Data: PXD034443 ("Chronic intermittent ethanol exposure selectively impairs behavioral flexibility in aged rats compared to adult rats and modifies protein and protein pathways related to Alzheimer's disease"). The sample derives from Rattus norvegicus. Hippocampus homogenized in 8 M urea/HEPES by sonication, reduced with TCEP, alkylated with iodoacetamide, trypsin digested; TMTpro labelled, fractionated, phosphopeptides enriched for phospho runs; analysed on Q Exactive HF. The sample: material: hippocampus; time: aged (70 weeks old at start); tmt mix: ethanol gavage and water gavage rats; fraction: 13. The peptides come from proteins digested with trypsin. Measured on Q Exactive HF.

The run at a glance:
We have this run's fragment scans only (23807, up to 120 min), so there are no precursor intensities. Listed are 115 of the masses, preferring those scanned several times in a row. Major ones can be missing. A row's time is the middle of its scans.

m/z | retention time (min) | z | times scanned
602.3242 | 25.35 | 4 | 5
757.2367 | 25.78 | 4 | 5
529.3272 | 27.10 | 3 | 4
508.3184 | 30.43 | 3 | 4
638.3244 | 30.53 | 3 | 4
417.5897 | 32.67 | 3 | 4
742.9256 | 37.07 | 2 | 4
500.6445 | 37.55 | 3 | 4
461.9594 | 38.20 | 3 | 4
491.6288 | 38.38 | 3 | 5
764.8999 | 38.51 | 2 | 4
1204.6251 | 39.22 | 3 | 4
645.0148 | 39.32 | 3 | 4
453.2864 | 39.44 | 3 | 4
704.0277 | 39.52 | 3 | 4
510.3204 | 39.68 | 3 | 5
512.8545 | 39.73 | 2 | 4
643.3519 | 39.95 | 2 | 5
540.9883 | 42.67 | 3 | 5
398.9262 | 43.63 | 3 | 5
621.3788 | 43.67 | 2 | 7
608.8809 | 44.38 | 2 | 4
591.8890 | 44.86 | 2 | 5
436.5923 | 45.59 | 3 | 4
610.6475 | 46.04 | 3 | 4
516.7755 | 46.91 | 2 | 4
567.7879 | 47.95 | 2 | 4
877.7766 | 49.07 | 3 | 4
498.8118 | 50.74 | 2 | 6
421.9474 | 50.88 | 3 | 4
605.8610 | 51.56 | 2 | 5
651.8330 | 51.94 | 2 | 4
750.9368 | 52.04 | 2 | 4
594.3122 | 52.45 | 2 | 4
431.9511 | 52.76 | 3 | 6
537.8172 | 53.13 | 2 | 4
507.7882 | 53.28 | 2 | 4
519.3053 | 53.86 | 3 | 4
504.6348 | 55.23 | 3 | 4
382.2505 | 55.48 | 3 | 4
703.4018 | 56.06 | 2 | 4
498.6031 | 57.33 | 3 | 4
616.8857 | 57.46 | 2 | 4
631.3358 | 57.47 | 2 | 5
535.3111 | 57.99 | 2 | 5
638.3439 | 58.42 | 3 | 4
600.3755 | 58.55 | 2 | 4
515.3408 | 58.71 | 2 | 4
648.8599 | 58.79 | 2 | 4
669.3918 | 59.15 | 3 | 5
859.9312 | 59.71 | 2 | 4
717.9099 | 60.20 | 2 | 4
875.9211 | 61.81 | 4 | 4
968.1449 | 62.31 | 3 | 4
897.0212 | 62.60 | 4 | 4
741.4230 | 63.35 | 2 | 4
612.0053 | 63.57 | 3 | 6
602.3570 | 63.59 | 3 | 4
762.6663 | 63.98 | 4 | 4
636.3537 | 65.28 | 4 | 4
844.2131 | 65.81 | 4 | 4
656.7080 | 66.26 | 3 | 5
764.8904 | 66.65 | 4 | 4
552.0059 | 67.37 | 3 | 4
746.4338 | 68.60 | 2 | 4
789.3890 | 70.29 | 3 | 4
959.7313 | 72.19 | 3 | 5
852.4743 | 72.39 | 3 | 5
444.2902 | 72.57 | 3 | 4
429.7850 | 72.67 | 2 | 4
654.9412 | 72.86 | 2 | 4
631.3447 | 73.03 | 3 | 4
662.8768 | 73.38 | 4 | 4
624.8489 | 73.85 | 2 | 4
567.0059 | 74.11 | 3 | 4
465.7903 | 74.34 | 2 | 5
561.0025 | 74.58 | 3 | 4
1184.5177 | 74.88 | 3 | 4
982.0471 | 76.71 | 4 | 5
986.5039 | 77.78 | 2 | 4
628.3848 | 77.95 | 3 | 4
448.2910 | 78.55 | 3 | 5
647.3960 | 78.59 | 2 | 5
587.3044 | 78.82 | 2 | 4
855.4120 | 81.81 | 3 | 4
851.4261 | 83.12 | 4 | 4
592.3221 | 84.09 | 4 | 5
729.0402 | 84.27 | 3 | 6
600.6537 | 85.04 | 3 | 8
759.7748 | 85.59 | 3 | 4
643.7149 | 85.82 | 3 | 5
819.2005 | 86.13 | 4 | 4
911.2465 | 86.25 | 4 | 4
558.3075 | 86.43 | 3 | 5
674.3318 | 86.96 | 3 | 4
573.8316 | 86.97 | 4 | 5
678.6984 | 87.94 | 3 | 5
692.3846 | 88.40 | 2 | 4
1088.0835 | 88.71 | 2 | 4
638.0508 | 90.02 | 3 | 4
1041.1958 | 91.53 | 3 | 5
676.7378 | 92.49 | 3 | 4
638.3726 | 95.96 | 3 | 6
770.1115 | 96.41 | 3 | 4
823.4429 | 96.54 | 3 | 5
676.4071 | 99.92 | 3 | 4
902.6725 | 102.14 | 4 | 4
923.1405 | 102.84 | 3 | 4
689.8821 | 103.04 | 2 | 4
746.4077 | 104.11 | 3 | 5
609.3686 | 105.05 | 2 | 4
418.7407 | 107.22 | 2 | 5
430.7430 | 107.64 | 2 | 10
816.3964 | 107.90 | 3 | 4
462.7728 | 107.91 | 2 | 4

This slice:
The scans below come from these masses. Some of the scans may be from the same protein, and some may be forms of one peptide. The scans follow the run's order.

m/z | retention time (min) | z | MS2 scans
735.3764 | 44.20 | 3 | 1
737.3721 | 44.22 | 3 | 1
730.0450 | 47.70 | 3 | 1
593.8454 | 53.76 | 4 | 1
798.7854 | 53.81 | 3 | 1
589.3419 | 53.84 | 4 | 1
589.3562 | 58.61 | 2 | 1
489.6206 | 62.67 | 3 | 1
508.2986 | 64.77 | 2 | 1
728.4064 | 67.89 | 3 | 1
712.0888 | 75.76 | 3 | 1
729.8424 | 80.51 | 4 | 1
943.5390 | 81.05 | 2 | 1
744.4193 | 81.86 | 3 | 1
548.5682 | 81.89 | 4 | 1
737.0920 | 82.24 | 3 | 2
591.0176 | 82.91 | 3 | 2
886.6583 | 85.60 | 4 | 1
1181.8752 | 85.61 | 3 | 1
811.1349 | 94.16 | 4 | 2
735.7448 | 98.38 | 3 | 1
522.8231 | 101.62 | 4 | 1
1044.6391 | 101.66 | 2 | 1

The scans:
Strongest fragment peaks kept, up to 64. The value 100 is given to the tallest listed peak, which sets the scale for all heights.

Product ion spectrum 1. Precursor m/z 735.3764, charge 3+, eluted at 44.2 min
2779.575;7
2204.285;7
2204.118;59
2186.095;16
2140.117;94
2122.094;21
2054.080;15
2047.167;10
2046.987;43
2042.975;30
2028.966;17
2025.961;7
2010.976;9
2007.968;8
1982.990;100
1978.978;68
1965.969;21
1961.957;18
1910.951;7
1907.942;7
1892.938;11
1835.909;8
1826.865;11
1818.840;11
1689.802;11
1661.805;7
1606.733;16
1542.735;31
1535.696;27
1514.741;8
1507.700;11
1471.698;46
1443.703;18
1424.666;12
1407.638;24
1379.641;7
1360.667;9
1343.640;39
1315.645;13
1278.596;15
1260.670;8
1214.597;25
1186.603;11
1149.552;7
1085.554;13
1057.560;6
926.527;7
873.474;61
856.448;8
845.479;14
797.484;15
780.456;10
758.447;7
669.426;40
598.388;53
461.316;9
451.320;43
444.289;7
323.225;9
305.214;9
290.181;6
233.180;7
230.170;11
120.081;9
Ions assigned: immonium F (120.081); whole tag (305.214); y1+ (451.320); b1+ (461.316); y2+ (598.388); y3+ (669.426); b4+ (758.447); y4-NH3+ (780.456); y4+ (797.484); a5+ (845.479); b5-NH3+ (856.448); b5+ (873.474); y5+ (926.527); b7-CH4SO+ (1085.554); b7+ (1149.552); b8-CH4SO+ (1214.597); b8+ (1278.596); b9-CH4SO+ (1343.640); a9+ (1379.641); b9+ (1407.638); b10-CH4SO+ (1471.698); a10+ (1507.700); b10+ (1535.696); b11-CH4SO+ (1542.735); b11+ (1606.733); b12-CH4SO+ (1689.802); p+ (2204.118)
Ranked matches:
1. [+304.2071]-RPAEDM[+15.9949]EEEQAFK[+304.2071] | 99%

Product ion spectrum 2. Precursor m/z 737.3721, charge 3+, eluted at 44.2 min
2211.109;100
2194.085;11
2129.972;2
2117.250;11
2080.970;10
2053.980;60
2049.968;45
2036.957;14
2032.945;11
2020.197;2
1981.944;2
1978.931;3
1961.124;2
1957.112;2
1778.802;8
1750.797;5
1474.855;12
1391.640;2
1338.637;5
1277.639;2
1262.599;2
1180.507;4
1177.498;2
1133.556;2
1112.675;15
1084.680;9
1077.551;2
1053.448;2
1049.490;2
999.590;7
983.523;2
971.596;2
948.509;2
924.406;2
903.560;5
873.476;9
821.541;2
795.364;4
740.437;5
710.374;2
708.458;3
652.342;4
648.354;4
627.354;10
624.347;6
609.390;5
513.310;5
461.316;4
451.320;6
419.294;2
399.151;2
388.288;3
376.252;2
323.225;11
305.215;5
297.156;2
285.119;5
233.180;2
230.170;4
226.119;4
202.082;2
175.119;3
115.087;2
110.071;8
Ions assigned: whole tag (305.215); y1+ (451.320); b1+ (461.316); b4-H2O+ (740.437); b5+ (873.476); y5+ (948.509); y6+ (1077.551); b7+ (1133.556); b8+ (1262.599)
Ranked matches:
1. [+304.2071]-RPAEDMEEEQAFK[+304.2071] and a sodium ion in place of a proton (+21.982 Da), position not fixed by the fragments | 40%

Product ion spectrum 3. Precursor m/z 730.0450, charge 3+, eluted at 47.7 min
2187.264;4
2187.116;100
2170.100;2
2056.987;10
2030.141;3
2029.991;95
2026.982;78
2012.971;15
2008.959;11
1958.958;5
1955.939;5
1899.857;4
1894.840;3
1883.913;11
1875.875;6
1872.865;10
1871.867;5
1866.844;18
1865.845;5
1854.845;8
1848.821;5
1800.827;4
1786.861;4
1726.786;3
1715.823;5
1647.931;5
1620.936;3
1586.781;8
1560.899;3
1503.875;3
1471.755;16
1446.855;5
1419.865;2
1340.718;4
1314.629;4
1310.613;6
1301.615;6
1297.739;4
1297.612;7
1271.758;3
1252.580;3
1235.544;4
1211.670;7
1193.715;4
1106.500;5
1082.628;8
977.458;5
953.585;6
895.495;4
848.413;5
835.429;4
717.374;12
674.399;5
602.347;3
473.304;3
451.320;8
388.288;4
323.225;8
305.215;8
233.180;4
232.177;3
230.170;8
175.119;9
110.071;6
Ions assigned: y1+ (175.119); whole tag (305.215); b2+ (473.304); b3+ (602.347); b4+ (717.374); b5+ (848.413); y5+ (953.585); b6+ (977.458); y6+ (1082.628); b7+ (1106.500); y7+ (1211.670); b8+ (1235.544); y8+ (1340.718); y9+ (1471.755); y10+ (1586.781); y11+ (1715.823); y12+ (1786.861)
Ranked matches:
1. [+304.2071]-PAEDMEEEQAFK[+304.2071]R | 99%

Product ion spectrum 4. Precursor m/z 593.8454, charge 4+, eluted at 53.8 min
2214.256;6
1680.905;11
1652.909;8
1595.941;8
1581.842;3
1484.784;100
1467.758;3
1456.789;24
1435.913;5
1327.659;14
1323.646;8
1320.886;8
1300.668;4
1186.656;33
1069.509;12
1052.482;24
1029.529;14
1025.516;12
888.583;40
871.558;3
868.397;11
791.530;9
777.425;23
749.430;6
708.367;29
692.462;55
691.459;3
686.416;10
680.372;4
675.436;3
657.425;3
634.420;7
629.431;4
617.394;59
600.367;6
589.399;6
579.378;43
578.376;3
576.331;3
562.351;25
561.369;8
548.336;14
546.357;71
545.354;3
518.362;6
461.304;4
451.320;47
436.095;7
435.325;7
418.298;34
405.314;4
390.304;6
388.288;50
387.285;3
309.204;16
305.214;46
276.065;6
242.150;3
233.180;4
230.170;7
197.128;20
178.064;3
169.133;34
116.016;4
Ions assigned: int(PV-CO) (169.133); int(PV) (197.128); int(LQ) (242.150); int(C[+57.0215]D) (276.065); whole tag (305.214); a1+ (390.304); b1+ (418.298); int(C[+57.0215]C[+57.0215]D) (436.095); y1+ (451.320); a2+ (518.362); b2+ (546.357); int(DK[+304.2071]) (548.336); y2-H2O+ (561.369); y2-NH3+ (562.351); y2+ (579.378); a3+ (589.399); b3-NH3+ (600.367); b3+ (617.394); int(K[+304.2071]PV) (629.431); y3-NH3+ (675.436); y3+ (692.462); int(C[+57.0215]DK[+304.2071]) (708.367); a4+ (749.430); b4+ (777.425); y4+ (791.530); int(C[+57.0215]C[+57.0215]DK[+304.2071]) (868.397); y5-NH3+ (871.558); y5+ (888.583); b6+ (1052.482); y6+ (1320.886); y7+ (1435.913); a7+ (1456.789); b7-NH3+ (1467.758); b7+ (1484.784); b8+ (1581.842); y8+ (1595.941); a9+ (1652.909); b9+ (1680.905)
Ranked matches:
1. [+304.2071]-LQAC[+57.0215]C[+57.0215]DK[+304.2071]PVLQK[+304.2071] | 99%

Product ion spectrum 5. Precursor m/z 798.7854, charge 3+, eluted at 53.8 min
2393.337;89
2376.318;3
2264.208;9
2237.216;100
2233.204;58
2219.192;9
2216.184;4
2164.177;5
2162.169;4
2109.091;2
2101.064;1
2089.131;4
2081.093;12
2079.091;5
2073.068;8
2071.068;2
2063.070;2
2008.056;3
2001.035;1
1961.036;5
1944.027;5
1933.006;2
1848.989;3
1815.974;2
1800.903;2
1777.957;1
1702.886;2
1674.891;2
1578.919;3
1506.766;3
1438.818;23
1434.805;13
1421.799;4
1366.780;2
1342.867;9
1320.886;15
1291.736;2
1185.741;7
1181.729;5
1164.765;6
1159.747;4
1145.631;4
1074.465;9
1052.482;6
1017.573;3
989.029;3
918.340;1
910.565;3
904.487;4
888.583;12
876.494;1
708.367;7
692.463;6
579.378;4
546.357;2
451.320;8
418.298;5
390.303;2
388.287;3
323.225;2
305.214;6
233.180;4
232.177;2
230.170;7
Against scan 4, the neutral mass is about 21.98 Da heavier. Recurring here: that scan's b1+, b2+, y1+, y2+, y3+, y5+ and y6+. Shifted by that mass: scan 4's b6+ to 1074.465, b7+ to 1506.766, b9+ to 1702.886.
Ions assigned: whole tag (305.214); a1+ (390.303); b1+ (418.298); y1+ (451.320); b2+ (546.357); y2+ (579.378); y3+ (692.463); y5+ (888.583); y11++ (989.029); b6+ (1074.465); y6+ (1320.886); b7+ (1506.766); a9+ (1674.891); b9+ (1702.886); y9+ (1777.957); b10+ (1815.974); y10+ (1848.989); b11+ (1944.027)
Ranked matches:
1. [+304.2071]-LQAC[+57.0215]C[+57.0215]DK[+304.2071]PVLQK[+304.2071] with a sodium ion in place of a proton (+21.982 Da) (unlocalised) | 90%

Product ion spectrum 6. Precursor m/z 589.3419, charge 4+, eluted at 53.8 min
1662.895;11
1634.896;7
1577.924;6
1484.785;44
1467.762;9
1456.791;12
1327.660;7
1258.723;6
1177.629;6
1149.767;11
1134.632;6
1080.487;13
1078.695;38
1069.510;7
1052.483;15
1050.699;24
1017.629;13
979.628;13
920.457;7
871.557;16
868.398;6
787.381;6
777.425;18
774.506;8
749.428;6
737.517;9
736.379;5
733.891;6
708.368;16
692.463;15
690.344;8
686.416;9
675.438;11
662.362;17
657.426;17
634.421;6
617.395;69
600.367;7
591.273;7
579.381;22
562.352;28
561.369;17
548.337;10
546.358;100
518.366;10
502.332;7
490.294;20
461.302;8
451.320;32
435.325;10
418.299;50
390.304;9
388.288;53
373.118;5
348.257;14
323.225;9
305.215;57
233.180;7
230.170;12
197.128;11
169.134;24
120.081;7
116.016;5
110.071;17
Ions assigned: -
Ranked matches: unassigned

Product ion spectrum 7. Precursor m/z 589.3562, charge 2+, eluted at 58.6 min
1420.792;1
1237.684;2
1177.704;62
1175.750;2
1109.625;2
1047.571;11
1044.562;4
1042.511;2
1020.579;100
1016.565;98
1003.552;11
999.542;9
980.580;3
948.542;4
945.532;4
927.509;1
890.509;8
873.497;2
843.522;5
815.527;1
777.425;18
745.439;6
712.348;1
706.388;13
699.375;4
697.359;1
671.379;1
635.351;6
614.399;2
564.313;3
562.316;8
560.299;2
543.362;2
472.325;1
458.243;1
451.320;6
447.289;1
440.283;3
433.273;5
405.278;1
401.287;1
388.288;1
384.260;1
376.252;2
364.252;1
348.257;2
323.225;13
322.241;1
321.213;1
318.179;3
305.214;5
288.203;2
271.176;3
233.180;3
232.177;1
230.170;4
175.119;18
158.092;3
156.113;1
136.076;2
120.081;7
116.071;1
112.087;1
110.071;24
Ions assigned: immonium R-NH3 (112.087); y1-NH3+ (158.092); y1+ (175.119); y2-NH3+ (271.176); y2+ (288.203); whole tag (305.214); y3-NH3+ (384.260); y3+ (401.287); a1+ (405.278); b1+ (433.273); y4+ (472.325); y5+ (543.362); b2+ (564.313); y6+ (614.399); b3+ (635.351); b4+ (706.388); y7+ (745.439); b5+ (777.425); b6+ (890.509); p+ (1177.704)
Ranked matches:
1. [+304.2071]-QMAAALLR | 99%

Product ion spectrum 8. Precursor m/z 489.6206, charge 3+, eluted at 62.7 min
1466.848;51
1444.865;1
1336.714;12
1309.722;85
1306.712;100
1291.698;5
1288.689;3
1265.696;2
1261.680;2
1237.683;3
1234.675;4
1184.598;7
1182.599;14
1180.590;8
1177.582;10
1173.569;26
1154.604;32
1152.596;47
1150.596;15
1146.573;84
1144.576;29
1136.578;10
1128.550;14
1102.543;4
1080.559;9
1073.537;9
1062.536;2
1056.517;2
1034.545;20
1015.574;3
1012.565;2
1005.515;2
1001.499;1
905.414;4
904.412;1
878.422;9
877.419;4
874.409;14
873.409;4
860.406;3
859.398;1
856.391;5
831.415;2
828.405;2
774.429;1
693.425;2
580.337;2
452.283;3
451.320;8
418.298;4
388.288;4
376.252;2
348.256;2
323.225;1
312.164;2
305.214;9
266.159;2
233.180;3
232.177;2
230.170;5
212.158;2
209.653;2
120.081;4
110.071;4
Ions assigned: -
Ranked matches: none found

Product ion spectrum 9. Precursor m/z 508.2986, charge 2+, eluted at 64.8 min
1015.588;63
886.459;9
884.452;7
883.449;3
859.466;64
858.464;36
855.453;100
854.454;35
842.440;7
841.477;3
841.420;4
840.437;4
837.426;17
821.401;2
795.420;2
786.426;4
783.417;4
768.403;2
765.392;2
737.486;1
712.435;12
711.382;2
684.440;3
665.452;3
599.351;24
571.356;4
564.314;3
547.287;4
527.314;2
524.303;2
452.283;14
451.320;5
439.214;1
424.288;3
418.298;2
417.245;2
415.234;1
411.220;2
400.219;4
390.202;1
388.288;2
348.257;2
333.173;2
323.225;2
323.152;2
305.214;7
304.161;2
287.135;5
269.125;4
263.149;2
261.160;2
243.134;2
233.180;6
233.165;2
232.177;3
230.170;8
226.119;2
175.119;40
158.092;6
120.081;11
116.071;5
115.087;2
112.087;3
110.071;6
Ions assigned: -
Ranked matches: unidentified

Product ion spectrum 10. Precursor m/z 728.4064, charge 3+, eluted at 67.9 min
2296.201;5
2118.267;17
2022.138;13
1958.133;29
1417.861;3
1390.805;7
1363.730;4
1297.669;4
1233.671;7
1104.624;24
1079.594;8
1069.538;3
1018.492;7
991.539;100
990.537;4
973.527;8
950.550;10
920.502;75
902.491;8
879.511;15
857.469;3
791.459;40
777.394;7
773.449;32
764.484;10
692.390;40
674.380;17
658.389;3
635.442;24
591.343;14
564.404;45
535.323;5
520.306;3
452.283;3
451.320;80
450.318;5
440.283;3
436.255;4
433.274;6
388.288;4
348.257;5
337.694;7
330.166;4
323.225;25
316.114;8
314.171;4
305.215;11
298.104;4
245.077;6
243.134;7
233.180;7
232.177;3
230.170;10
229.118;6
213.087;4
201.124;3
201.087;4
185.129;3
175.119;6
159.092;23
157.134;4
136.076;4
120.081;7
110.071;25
Ions assigned: int(AI-CO) (157.134); int(AI) (185.129); int(EA) (201.087); int(TV) (201.124); int(VE) (229.118); int(IE) (243.134); int(DE) (245.077); int(EAD-H2O) (298.104); whole tag (305.215); int(EAI) (314.171); int(EAD) (316.114); int(TVE) (330.166); b1+ (433.274); y1+ (451.320); b2+ (520.306); y2+ (564.404); b3+ (591.343); y3+ (635.442); b4-H2O+ (674.380); b4+ (692.390); y4+ (764.484); b5-H2O+ (773.449); b5+ (791.459); y5+ (879.511); b6-H2O+ (902.491); b6+ (920.502); y6+ (950.550); b7-H2O+ (973.527); b7+ (991.539); y7+ (1079.594); b8+ (1104.624); b9+ (1233.671)
Ranked matches:
1. [+304.2071]-QSATVEAIEADEAIK[+304.2071] | 99%

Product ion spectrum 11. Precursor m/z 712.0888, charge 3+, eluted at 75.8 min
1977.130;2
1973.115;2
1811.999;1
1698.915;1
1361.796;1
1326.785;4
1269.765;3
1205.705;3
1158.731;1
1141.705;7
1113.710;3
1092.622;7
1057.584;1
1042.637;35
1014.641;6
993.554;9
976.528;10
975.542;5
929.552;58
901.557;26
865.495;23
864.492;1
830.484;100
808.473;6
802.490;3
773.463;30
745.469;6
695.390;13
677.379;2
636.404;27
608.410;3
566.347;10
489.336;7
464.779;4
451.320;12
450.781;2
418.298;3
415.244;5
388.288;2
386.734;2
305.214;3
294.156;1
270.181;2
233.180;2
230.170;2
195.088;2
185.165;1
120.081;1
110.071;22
Ions assigned: immonium H (110.071); immonium F (120.081); int(HG) (195.088); int(GVL) (270.181); int(HGV) (294.156); whole tag (305.214); b1+ (418.298); y1+ (451.320); b2+ (489.336); y2+ (566.347); a3+ (608.410); b3+ (636.404); y3-H2O+ (677.379); y3+ (695.390); a4+ (745.469); b4+ (773.463); a5+ (802.490); y4+ (808.473); b5+ (830.484); y5+ (865.495); a6+ (901.557); b6+ (929.552); y6-H2O+ (975.542); y6-NH3+ (976.528); y6+ (993.554); a7+ (1014.641); b7+ (1042.637); y7+ (1092.622); a8+ (1113.710); b8+ (1141.705); y8+ (1205.705); b9+ (1269.765); b10+ (1326.785); y10+ (1361.796)
Ranked matches:
1. [+304.2071]-LAFHGVLVQGLEDK[+304.2071] | 99%

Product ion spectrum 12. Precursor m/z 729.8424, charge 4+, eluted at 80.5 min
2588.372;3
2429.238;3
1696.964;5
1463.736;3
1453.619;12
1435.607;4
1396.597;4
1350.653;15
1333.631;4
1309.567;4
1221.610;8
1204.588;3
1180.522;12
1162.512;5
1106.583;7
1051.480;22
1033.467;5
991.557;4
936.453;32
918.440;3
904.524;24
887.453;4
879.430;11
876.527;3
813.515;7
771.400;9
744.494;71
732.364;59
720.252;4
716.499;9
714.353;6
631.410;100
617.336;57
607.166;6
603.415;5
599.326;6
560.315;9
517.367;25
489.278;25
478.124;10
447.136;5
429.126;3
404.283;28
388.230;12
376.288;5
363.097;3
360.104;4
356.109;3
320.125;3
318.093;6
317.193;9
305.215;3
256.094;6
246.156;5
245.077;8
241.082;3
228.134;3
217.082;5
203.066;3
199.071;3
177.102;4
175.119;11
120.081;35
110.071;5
Ions assigned: immonium F (120.081); y1+ (175.119); int(SE-H2O) (199.071); int(SD) (203.066); int(SE) (217.082); int(LN) (228.134); int(DE) (245.077); y2+ (246.156); whole tag (305.215); y3+ (317.193); int(SDD) (318.093); int(DGF) (320.125); int(DDE) (360.104); int(C[+57.0215]SD) (363.097); a1+ (376.288); y4+ (388.230); b1+ (404.283); int(SDDE) (447.136); int(C[+57.0215]SDD) (478.124); y5+ (489.278); b2+ (517.367); y6+ (560.315); y7-H2O+ (599.326); a3+ (603.415); y7+ (617.336); b3+ (631.410); y8-H2O+ (714.353); a4+ (716.499); y8+ (732.364); b4+ (744.494); a5+ (876.527); y9+ (879.430); b5+ (904.524); y10-H2O+ (918.440); y10+ (936.453); b6+ (991.557); y11-H2O+ (1033.467); y11+ (1051.480); b7+ (1106.583); y12-H2O+ (1162.512); y12+ (1180.522); b8-NH3+ (1204.588); b8+ (1221.610); y13+ (1309.567); b9-NH3+ (1333.631); b9+ (1350.653); y14+ (1396.597); y15-H2O+ (1435.607); y15+ (1453.619); b10+ (1463.736)
Ranked matches:
1. [+304.2071]-VLNIC[+57.0215]SDDELGSEEDGFDGATAAAR | 99%

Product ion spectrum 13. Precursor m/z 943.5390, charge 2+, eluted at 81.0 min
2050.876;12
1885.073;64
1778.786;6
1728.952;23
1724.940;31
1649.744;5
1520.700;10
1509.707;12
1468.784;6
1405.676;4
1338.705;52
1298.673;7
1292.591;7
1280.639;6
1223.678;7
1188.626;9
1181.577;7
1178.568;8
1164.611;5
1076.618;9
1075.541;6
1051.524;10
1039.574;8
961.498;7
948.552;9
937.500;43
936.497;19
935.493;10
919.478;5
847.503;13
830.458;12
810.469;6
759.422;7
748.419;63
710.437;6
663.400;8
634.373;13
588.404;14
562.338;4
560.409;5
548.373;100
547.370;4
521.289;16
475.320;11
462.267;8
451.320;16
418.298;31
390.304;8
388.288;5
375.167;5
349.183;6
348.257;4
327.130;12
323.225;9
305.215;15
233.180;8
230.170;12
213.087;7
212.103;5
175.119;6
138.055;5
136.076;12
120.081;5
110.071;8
Ions assigned: immonium F (120.081); whole tag (305.215); a1+ (390.304); b1+ (418.298); y1+ (451.320); b2+ (475.320); y2+ (548.373); a3+ (560.409); b3+ (588.404); y3+ (663.400); y4+ (810.469); b5+ (847.503); b6+ (948.552); y6+ (1039.574); b7+ (1076.618); b8+ (1223.678); y8+ (1298.673); b9+ (1338.705); y10+ (1468.784)
Ranked matches:
1. [+304.2071]-LGIC[+57.0215]VTQFDPK[+304.2071] | 99%

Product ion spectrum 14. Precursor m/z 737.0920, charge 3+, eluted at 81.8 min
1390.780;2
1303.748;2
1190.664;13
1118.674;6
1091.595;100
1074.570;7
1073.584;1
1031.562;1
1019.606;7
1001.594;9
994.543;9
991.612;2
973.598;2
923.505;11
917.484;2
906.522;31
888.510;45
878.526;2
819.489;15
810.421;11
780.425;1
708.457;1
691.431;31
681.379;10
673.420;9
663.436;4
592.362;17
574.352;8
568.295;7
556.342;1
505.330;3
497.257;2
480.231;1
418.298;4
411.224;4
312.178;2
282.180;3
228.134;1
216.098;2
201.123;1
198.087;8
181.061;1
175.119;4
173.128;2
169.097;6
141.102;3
Ions assigned: int(PA-CO) (141.102); int(PA) (169.097); int(SI-CO) (173.128); y1+ (175.119); int(QS-H2O) (198.087); int(SI) (201.123); int(QS) (216.098); int(VQ) (228.134); int(PAL) (282.180); y2+ (312.178); int(PALE) (411.224); b1+ (418.298); y4-NH3+ (480.231); y4+ (497.257); b2+ (505.330); y5+ (568.295); b3-H2O+ (574.352); b3+ (592.362); a4+ (663.436); b4-H2O+ (673.420); y6+ (681.379); b4+ (691.431); y7+ (810.421); b5+ (819.489); a6+ (878.526); b6-H2O+ (888.510); b6+ (906.522); y8+ (923.505); a7+ (991.612); y9+ (994.543); b7-H2O+ (1001.594); b7+ (1019.606); y10-H2O+ (1073.584); y10-NH3+ (1074.570); y10+ (1091.595); b8+ (1118.674); y11+ (1190.664); y12+ (1303.748); y13+ (1390.780)
Ranked matches:
1. [+304.2071]-ISSVQSIVPALEIANAHR | 99%

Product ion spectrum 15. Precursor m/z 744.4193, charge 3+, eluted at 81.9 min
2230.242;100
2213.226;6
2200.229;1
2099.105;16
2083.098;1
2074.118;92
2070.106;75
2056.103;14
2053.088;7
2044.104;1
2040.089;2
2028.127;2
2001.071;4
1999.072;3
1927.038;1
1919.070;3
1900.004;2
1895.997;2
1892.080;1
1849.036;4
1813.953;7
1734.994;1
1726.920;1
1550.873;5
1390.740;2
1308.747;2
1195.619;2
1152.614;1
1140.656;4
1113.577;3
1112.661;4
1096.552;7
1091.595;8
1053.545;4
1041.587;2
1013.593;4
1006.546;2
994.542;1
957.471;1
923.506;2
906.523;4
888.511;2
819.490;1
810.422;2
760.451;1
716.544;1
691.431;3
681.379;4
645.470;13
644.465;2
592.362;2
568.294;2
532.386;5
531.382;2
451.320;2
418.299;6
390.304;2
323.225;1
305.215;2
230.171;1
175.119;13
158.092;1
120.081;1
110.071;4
Ions assigned: -
Ranked matches: no peptide assigned

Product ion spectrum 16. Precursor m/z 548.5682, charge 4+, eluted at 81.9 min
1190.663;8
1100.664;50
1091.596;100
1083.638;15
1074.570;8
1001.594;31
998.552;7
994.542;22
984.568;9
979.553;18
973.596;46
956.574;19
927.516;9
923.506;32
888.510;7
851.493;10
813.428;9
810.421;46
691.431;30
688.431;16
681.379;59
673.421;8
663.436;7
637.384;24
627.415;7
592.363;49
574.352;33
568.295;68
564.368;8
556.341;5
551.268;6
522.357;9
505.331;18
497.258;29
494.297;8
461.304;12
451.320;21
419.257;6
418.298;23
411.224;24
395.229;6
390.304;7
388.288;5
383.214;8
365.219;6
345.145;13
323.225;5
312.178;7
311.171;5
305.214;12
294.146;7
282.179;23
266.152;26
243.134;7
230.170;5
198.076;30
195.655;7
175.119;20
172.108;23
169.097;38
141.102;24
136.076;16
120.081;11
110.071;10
Against scan 14, this peptide measures about 18.01 Da lighter. Shared peaks include scan 14's y4+, y5+, y6+, y7+, y8+, y9+, y10+ and y11+. Shifted by that mass: that scan's b6+ to 888.510, b7+ to 1001.594, b8+ to 1100.664.
Ions assigned: immonium H (110.071); int(PA-CO) (141.102); int(PA) (169.097); y1+ (175.119); int(LE) (243.134); int(S[-18.0106]IV) (282.179); whole tag (305.214); int(QS[-18.0106]I) (311.171); y2+ (312.178); y3+ (383.214); a1+ (390.304); int(PALE) (411.224); b1+ (418.298); y4+ (497.258); b2+ (505.331); y5-NH3+ (551.268); a3+ (564.368); y5+ (568.295); b3-H2O+ (574.352); b3+ (592.363); a4+ (663.436); b4-H2O+ (673.421); y6+ (681.379); b4+ (691.431); y7+ (810.421); b6+ (888.510); y8+ (923.506); a7+ (973.596); b7-NH3+ (984.568); y9+ (994.542); b7+ (1001.594); y10-NH3+ (1074.570); b8-NH3+ (1083.638); y10+ (1091.596); b8+ (1100.664); y11+ (1190.663)
Ranked matches:
1. [+304.2071]-ISSVQS[-18.0106]IVPALEIANAHR | 85%

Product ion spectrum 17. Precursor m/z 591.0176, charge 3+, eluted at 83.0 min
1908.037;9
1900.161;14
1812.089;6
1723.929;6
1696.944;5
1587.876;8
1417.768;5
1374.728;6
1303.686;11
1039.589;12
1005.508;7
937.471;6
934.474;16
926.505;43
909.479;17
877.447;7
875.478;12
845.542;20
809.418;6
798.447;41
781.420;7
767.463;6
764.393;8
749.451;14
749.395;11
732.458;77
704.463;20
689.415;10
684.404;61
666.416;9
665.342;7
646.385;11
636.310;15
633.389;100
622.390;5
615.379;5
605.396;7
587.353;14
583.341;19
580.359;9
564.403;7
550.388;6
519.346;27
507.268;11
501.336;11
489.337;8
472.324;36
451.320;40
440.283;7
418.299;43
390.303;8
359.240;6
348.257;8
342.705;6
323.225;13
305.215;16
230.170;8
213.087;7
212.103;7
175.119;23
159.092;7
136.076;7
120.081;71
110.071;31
Ions assigned: -
Ranked matches: none found

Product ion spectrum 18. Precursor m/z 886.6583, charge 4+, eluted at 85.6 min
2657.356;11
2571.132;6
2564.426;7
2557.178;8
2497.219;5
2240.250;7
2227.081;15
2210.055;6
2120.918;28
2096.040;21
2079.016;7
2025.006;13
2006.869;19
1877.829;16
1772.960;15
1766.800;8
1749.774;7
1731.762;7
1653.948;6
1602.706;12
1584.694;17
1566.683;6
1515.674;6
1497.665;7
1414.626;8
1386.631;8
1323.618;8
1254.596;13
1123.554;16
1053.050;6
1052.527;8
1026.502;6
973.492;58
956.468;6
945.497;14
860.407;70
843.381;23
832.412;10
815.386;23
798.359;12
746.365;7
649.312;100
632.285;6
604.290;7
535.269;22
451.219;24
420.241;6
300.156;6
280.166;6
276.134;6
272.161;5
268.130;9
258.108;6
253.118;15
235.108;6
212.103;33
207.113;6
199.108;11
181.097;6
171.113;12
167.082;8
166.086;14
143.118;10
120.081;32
Ions assigned: immonium F (120.081); y1+ (166.086); int(PT-CO) (171.113); int(PT-H2O) (181.097); int(PT) (199.108); int(NP) (212.103); y2-H2O+ (235.108); y2+ (253.118); int(QE) (258.108); int(FQ) (276.134); b1+ (420.241); y4+ (451.219); b2+ (535.269); b3-NH3+ (632.285); b3+ (649.312); b4+ (746.365); a5+ (832.412); b5-NH3+ (843.381); b5+ (860.407); a6+ (945.497); b6-NH3+ (956.468); b6+ (973.492); b7-H2O+ (1052.527); b15+ (2025.006); b16-NH3+ (2079.016); b16+ (2096.040); b17-NH3+ (2210.055); b17+ (2227.081); b20-H2O+ (2557.178); y22+ (2571.132)
Ranked matches:
1. [+304.2071]-DDNPNLPPFQRPEAEAMC[+57.0215]TSFQENPTSF | 90%

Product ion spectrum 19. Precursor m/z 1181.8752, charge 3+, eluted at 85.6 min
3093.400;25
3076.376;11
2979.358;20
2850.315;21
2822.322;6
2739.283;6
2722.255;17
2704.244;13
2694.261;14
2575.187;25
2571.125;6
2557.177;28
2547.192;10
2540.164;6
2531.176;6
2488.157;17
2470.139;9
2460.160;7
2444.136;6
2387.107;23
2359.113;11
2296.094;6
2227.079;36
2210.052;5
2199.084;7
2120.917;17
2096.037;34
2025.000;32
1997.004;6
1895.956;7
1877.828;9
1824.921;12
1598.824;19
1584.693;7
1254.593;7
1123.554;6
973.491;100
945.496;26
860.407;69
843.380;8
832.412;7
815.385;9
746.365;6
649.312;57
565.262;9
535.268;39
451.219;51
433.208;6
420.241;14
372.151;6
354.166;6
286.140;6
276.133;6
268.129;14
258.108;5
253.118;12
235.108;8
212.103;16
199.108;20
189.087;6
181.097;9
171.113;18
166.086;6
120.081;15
The same neutral mass as scan 18, at another charge and at about the same time. Shared peaks include scan 18's b6+, b15+, b16+, b17+, y1+, y2+, y4+ and y22+.
Ions assigned: immonium F (120.081); y1+ (166.086); int(PT-CO) (171.113); int(PT-H2O) (181.097); int(TS) (189.087); int(PT) (199.108); int(NP) (212.103); y2-H2O+ (235.108); y2+ (253.118); int(QE) (258.108); int(PTS-H2O) (268.129); int(FQ) (276.133); int(PTS) (286.140); y3+ (354.166); int(QEN) (372.151); b1+ (420.241); y4-H2O+ (433.208); y4+ (451.219); b2+ (535.268); y5+ (565.262); b3+ (649.312); b4+ (746.365); a5+ (832.412); b5-NH3+ (843.380); b5+ (860.407); a6+ (945.496); b6+ (973.491); b11+ (1598.824); b13+ (1824.921); b14+ (1895.956); a15+ (1997.004); b15+ (2025.000); b16+ (2096.037); a17+ (2199.084); b17-NH3+ (2210.052); b17+ (2227.079); a18+ (2359.113); b18+ (2387.107); a19+ (2460.160); b19-H2O+ (2470.139); b19+ (2488.157); a20+ (2547.192); b20-H2O+ (2557.177); y22+ (2571.125); b20+ (2575.187); a21+ (2694.261); b21-H2O+ (2704.244); b21+ (2722.255); a22+ (2822.322); b22+ (2850.315); b23+ (2979.358); b24-NH3+ (3076.376); b24+ (3093.400)
Ranked matches:
1. [+304.2071]-DDNPNLPPFQRPEAEAMC[+57.0215]TSFQENPTSF | 99%

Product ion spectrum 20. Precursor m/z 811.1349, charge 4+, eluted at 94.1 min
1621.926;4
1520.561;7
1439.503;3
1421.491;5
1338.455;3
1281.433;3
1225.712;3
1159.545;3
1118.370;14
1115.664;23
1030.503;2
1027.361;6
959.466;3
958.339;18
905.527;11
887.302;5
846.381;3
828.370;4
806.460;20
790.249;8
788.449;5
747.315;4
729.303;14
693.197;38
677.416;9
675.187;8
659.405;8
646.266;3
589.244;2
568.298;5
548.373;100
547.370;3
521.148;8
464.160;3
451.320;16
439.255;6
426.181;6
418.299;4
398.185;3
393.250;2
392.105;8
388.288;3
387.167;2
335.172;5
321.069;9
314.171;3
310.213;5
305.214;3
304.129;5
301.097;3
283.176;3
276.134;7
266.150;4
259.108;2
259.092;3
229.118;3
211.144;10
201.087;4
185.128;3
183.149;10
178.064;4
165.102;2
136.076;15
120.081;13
Ions assigned: immonium F (120.081); immonium Y (136.076); int(PL-CO) (183.149); int(LA) (185.128); int(AE) (201.087); int(PL) (211.144); int(VE) (229.118); int(EE) (259.092); int(PPA) (266.150); int(FQ) (276.134); whole tag (305.214); int(PLV) (310.213); int(LAE) (314.171); b2+ (321.069); b3+ (392.105); int(PPAC[+57.0215]) (426.181); int(PLVE) (439.255); y1+ (451.320); b4+ (521.148); y2+ (548.373); int(PLVEE) (568.298); int(PPAC[+57.0215]Y) (589.244); int(PPAC[+57.0215]YG) (646.266); y3-H2O+ (659.405); b6-H2O+ (675.187); y3+ (677.416); b6+ (693.197); y4-H2O+ (788.449); b7+ (790.249); y4+ (806.460); b8+ (887.302); y5+ (905.527); b9+ (958.339); y7+ (1115.664); b10+ (1118.370); y8-H2O+ (1225.712); b11+ (1281.433); b12+ (1338.455); b13-H2O+ (1421.491); b13+ (1439.503); b14-H2O+ (1520.561)
Ranked matches:
1. C[+57.0215]C[+57.0215]AEGDPPAC[+57.0215]YGTVLAEFQPLVEEPK[+304.2071] | 99%

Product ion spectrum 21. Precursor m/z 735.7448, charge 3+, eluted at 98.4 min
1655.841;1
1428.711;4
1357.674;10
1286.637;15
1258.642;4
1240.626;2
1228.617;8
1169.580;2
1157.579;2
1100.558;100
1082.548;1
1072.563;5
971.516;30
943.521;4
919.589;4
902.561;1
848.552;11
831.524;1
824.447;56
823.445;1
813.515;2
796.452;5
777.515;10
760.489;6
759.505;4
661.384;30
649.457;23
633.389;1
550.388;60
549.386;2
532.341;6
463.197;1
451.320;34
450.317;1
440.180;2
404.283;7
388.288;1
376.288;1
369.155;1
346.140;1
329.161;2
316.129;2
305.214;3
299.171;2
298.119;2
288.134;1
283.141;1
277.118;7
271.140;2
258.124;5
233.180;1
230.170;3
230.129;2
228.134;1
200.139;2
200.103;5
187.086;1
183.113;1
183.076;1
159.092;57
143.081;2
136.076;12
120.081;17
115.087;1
Ions assigned: int(AA-CO) (115.087); immonium F (120.081); immonium Y (136.076); int(AA) (143.081); immonium W (159.092); int(AQ) (200.103); int(QV-CO) (200.139); int(QV) (228.134); int(WA-CO) (230.129); int(WA) (258.124); int(AAQ) (271.140); int(FE) (277.118); int(EW-CO) (288.134); int(EW-H2O) (298.119); int(AQV) (299.171); whole tag (305.214); int(EW) (316.129); int(WAA) (329.161); a1+ (376.288); b1+ (404.283); int(EYF) (440.180); y1+ (451.320); int(FEW) (463.197); b2+ (532.341); y2+ (550.388); a3+ (633.389); y3+ (649.457); b3+ (661.384); y4-H2O+ (759.505); y4-NH3+ (760.489); y4+ (777.515); a4+ (796.452); b4+ (824.447); y5-NH3+ (831.524); y5+ (848.552); y6-NH3+ (902.561); y6+ (919.589); a5+ (943.521); b5+ (971.516); a6+ (1072.563); b6-H2O+ (1082.548); b6+ (1100.558); a7+ (1258.642); b7+ (1286.637); b8+ (1357.674); b9+ (1428.711); b11+ (1655.841)
Ranked matches:
1. [+304.2071]-VQEYFEWAAQVVK[+304.2071] | 99%

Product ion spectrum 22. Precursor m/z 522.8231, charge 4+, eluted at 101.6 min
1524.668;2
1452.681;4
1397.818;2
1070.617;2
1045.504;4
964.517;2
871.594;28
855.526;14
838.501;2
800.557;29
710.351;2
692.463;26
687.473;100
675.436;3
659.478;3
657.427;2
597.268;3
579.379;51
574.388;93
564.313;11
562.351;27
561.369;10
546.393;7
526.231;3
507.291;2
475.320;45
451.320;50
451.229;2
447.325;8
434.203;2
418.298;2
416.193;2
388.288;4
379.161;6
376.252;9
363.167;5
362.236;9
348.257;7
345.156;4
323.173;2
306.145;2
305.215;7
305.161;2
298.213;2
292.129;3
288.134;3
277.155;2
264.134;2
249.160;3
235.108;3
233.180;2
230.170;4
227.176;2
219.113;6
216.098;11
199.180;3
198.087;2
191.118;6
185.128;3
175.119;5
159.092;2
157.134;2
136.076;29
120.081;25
Ions assigned: immonium F (120.081); immonium Y (136.076); int(IA-CO) (157.134); int(IA) (185.128); int(AF-CO) (191.118); int(SQ-H2O) (198.087); int(LI-CO) (199.180); int(SQ) (216.098); int(AF) (219.113); int(LI) (227.176); int(FS) (235.108); int(YL-CO) (249.160); int(QY-CO) (264.134); int(YL) (277.155); int(AFS-H2O) (288.134); int(QY) (292.129); int(LIA) (298.213); whole tag (305.215); int(AFS) (306.145); int(FSQ-H2O) (345.156); b1+ (362.236); int(FSQ) (363.167); int(SQY) (379.161); int(AFSQ) (434.203); a2+ (447.325); y1+ (451.320); b2+ (475.320); int(FSQY) (526.231); a3+ (546.393); y2-H2O+ (561.369); y2-NH3+ (562.351); b3+ (574.388); y2+ (579.379); a4+ (659.478); y3-NH3+ (675.436); b4+ (687.473); y3+ (692.463); b5+ (800.557); y4-NH3+ (838.501); y4+ (855.526); b6+ (871.594); y6+ (1070.617)
Ranked matches:
1. [+304.2071]-GLVLIAFSQYLQK[+304.2071] | 99%

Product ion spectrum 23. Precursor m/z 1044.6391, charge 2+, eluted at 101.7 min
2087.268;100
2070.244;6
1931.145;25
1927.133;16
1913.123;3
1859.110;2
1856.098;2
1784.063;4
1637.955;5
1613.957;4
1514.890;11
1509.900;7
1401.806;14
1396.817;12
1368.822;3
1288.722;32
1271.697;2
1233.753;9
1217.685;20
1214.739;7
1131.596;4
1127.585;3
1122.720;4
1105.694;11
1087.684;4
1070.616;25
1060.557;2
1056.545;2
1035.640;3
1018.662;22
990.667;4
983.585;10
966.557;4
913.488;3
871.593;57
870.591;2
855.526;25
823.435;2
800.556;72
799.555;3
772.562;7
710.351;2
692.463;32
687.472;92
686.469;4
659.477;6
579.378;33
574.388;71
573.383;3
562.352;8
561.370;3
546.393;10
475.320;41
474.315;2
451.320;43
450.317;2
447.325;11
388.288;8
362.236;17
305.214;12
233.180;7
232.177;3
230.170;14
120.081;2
Same neutral mass as scan 22, in a different charge state and at about the same time. The peaks in common include that scan's b4+, b5+, b6+, y1+, y2+, y3+, y4+ and y6+.
Ions assigned: immonium F (120.081); whole tag (305.214); b1+ (362.236); a2+ (447.325); y1+ (451.320); b2+ (475.320); a3+ (546.393); y2-H2O+ (561.370); y2-NH3+ (562.352); b3+ (574.388); y2+ (579.378); a4+ (659.477); b4+ (687.472); y3+ (692.463); a5+ (772.562); b5+ (800.556); y4+ (855.526); b6+ (871.593); y5-NH3+ (966.557); y5+ (983.585); a7+ (990.667); b7+ (1018.662); p-H2O++ (1035.640); y6+ (1070.616); b8-H2O+ (1087.684); b8+ (1105.694); y7+ (1217.685); b9+ (1233.753); y8-NH3+ (1271.697); y8+ (1288.722); a10+ (1368.822); b10+ (1396.817); y9+ (1401.806); b11+ (1509.900); y10+ (1514.890); y11+ (1613.957); b12+ (1637.955)
Ranked matches:
1. [+304.2071]-GLVLIAFSQYLQK[+304.2071] | 99%

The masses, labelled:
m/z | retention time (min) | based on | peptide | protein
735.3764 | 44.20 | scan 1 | [+304.2071]-RPAEDM[+15.9949]EEEQAFK[+304.2071] | Hnrnpk
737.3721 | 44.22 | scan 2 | [+304.2071]-RPAEDMEEEQAFK[+304.2071] + a sodium ion in place of a proton (+21.982 Da) (site open) (only a guess) | Hnrnpk, if the peptide is right
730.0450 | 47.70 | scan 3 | [+304.2071]-PAEDMEEEQAFK[+304.2071]R | Hnrnpk
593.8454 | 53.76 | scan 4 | [+304.2071]-LQAC[+57.0215]C[+57.0215]DK[+304.2071]PVLQK[+304.2071] | Alb
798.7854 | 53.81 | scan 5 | [+304.2071]-LQAC[+57.0215]C[+57.0215]DK[+304.2071]PVLQK[+304.2071] + a sodium ion in place of a proton (+21.982 Da) (site open) | Alb
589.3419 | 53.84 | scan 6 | unknown | -
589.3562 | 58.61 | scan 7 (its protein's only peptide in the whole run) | [+304.2071]-QMAAALLR | Ranbp6 (rests on one peptide)
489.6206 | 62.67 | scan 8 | unknown | -
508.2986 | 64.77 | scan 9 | unknown | -
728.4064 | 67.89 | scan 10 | [+304.2071]-QSATVEAIEADEAIK[+304.2071] | Ppp3ca
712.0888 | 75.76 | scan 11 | [+304.2071]-LAFHGVLVQGLEDK[+304.2071] | Eefsec
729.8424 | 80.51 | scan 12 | [+304.2071]-VLNIC[+57.0215]SDDELGSEEDGFDGATAAAR | Ppp3ca
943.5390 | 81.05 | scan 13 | [+304.2071]-LGIC[+57.0215]VTQFDPK[+304.2071] | Eefsec
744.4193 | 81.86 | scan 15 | unknown | -
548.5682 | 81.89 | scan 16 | [+304.2071]-ISSVQS[-18.0106]IVPALEIANAHR | Hspd1
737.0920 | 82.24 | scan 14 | [+304.2071]-ISSVQSIVPALEIANAHR | Hspd1
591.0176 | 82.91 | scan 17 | unknown | -
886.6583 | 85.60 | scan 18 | [+304.2071]-DDNPNLPPFQRPEAEAMC[+57.0215]TSFQENPTSF | Alb
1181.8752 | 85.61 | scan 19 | [+304.2071]-DDNPNLPPFQRPEAEAMC[+57.0215]TSFQENPTSF | Alb
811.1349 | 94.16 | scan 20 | C[+57.0215]C[+57.0215]AEGDPPAC[+57.0215]YGTVLAEFQPLVEEPK[+304.2071] | Alb
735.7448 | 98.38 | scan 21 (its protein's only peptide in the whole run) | [+304.2071]-VQEYFEWAAQVVK[+304.2071] | Hddc3 (rests on one peptide)
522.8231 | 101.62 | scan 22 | [+304.2071]-GLVLIAFSQYLQK[+304.2071] | Alb
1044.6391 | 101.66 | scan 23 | [+304.2071]-GLVLIAFSQYLQK[+304.2071] | Alb

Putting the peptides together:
- Scans 1 and 3: 2 peptides of Heterogeneous nuclear ribonucleoprotein K (Hnrnpk, P61980). These scans cover residues 22-35 of its 463 residues. Scan 2 may belong here too.
- Scans 4, 5, 18, 19, 20, 22 and 23: 4 peptides of Albumin (Alb, P02770). These scans cover residues 45-57, 131-158, 299-310 and 384-409 of its 608 residues.
- Scans 10 and 12: 2 peptides of Protein phosphatase 3 catalytic subunit alpha (Ppp3ca, P63329). These scans cover residues 368-392 and 445-459 of its 521 residues.
- Scans 11 and 13: 2 peptides of Selenocysteine-specific elongation factor (Eefsec, A0A8I6AN39). These scans cover residues 272-282 and 431-444 of its 586 residues.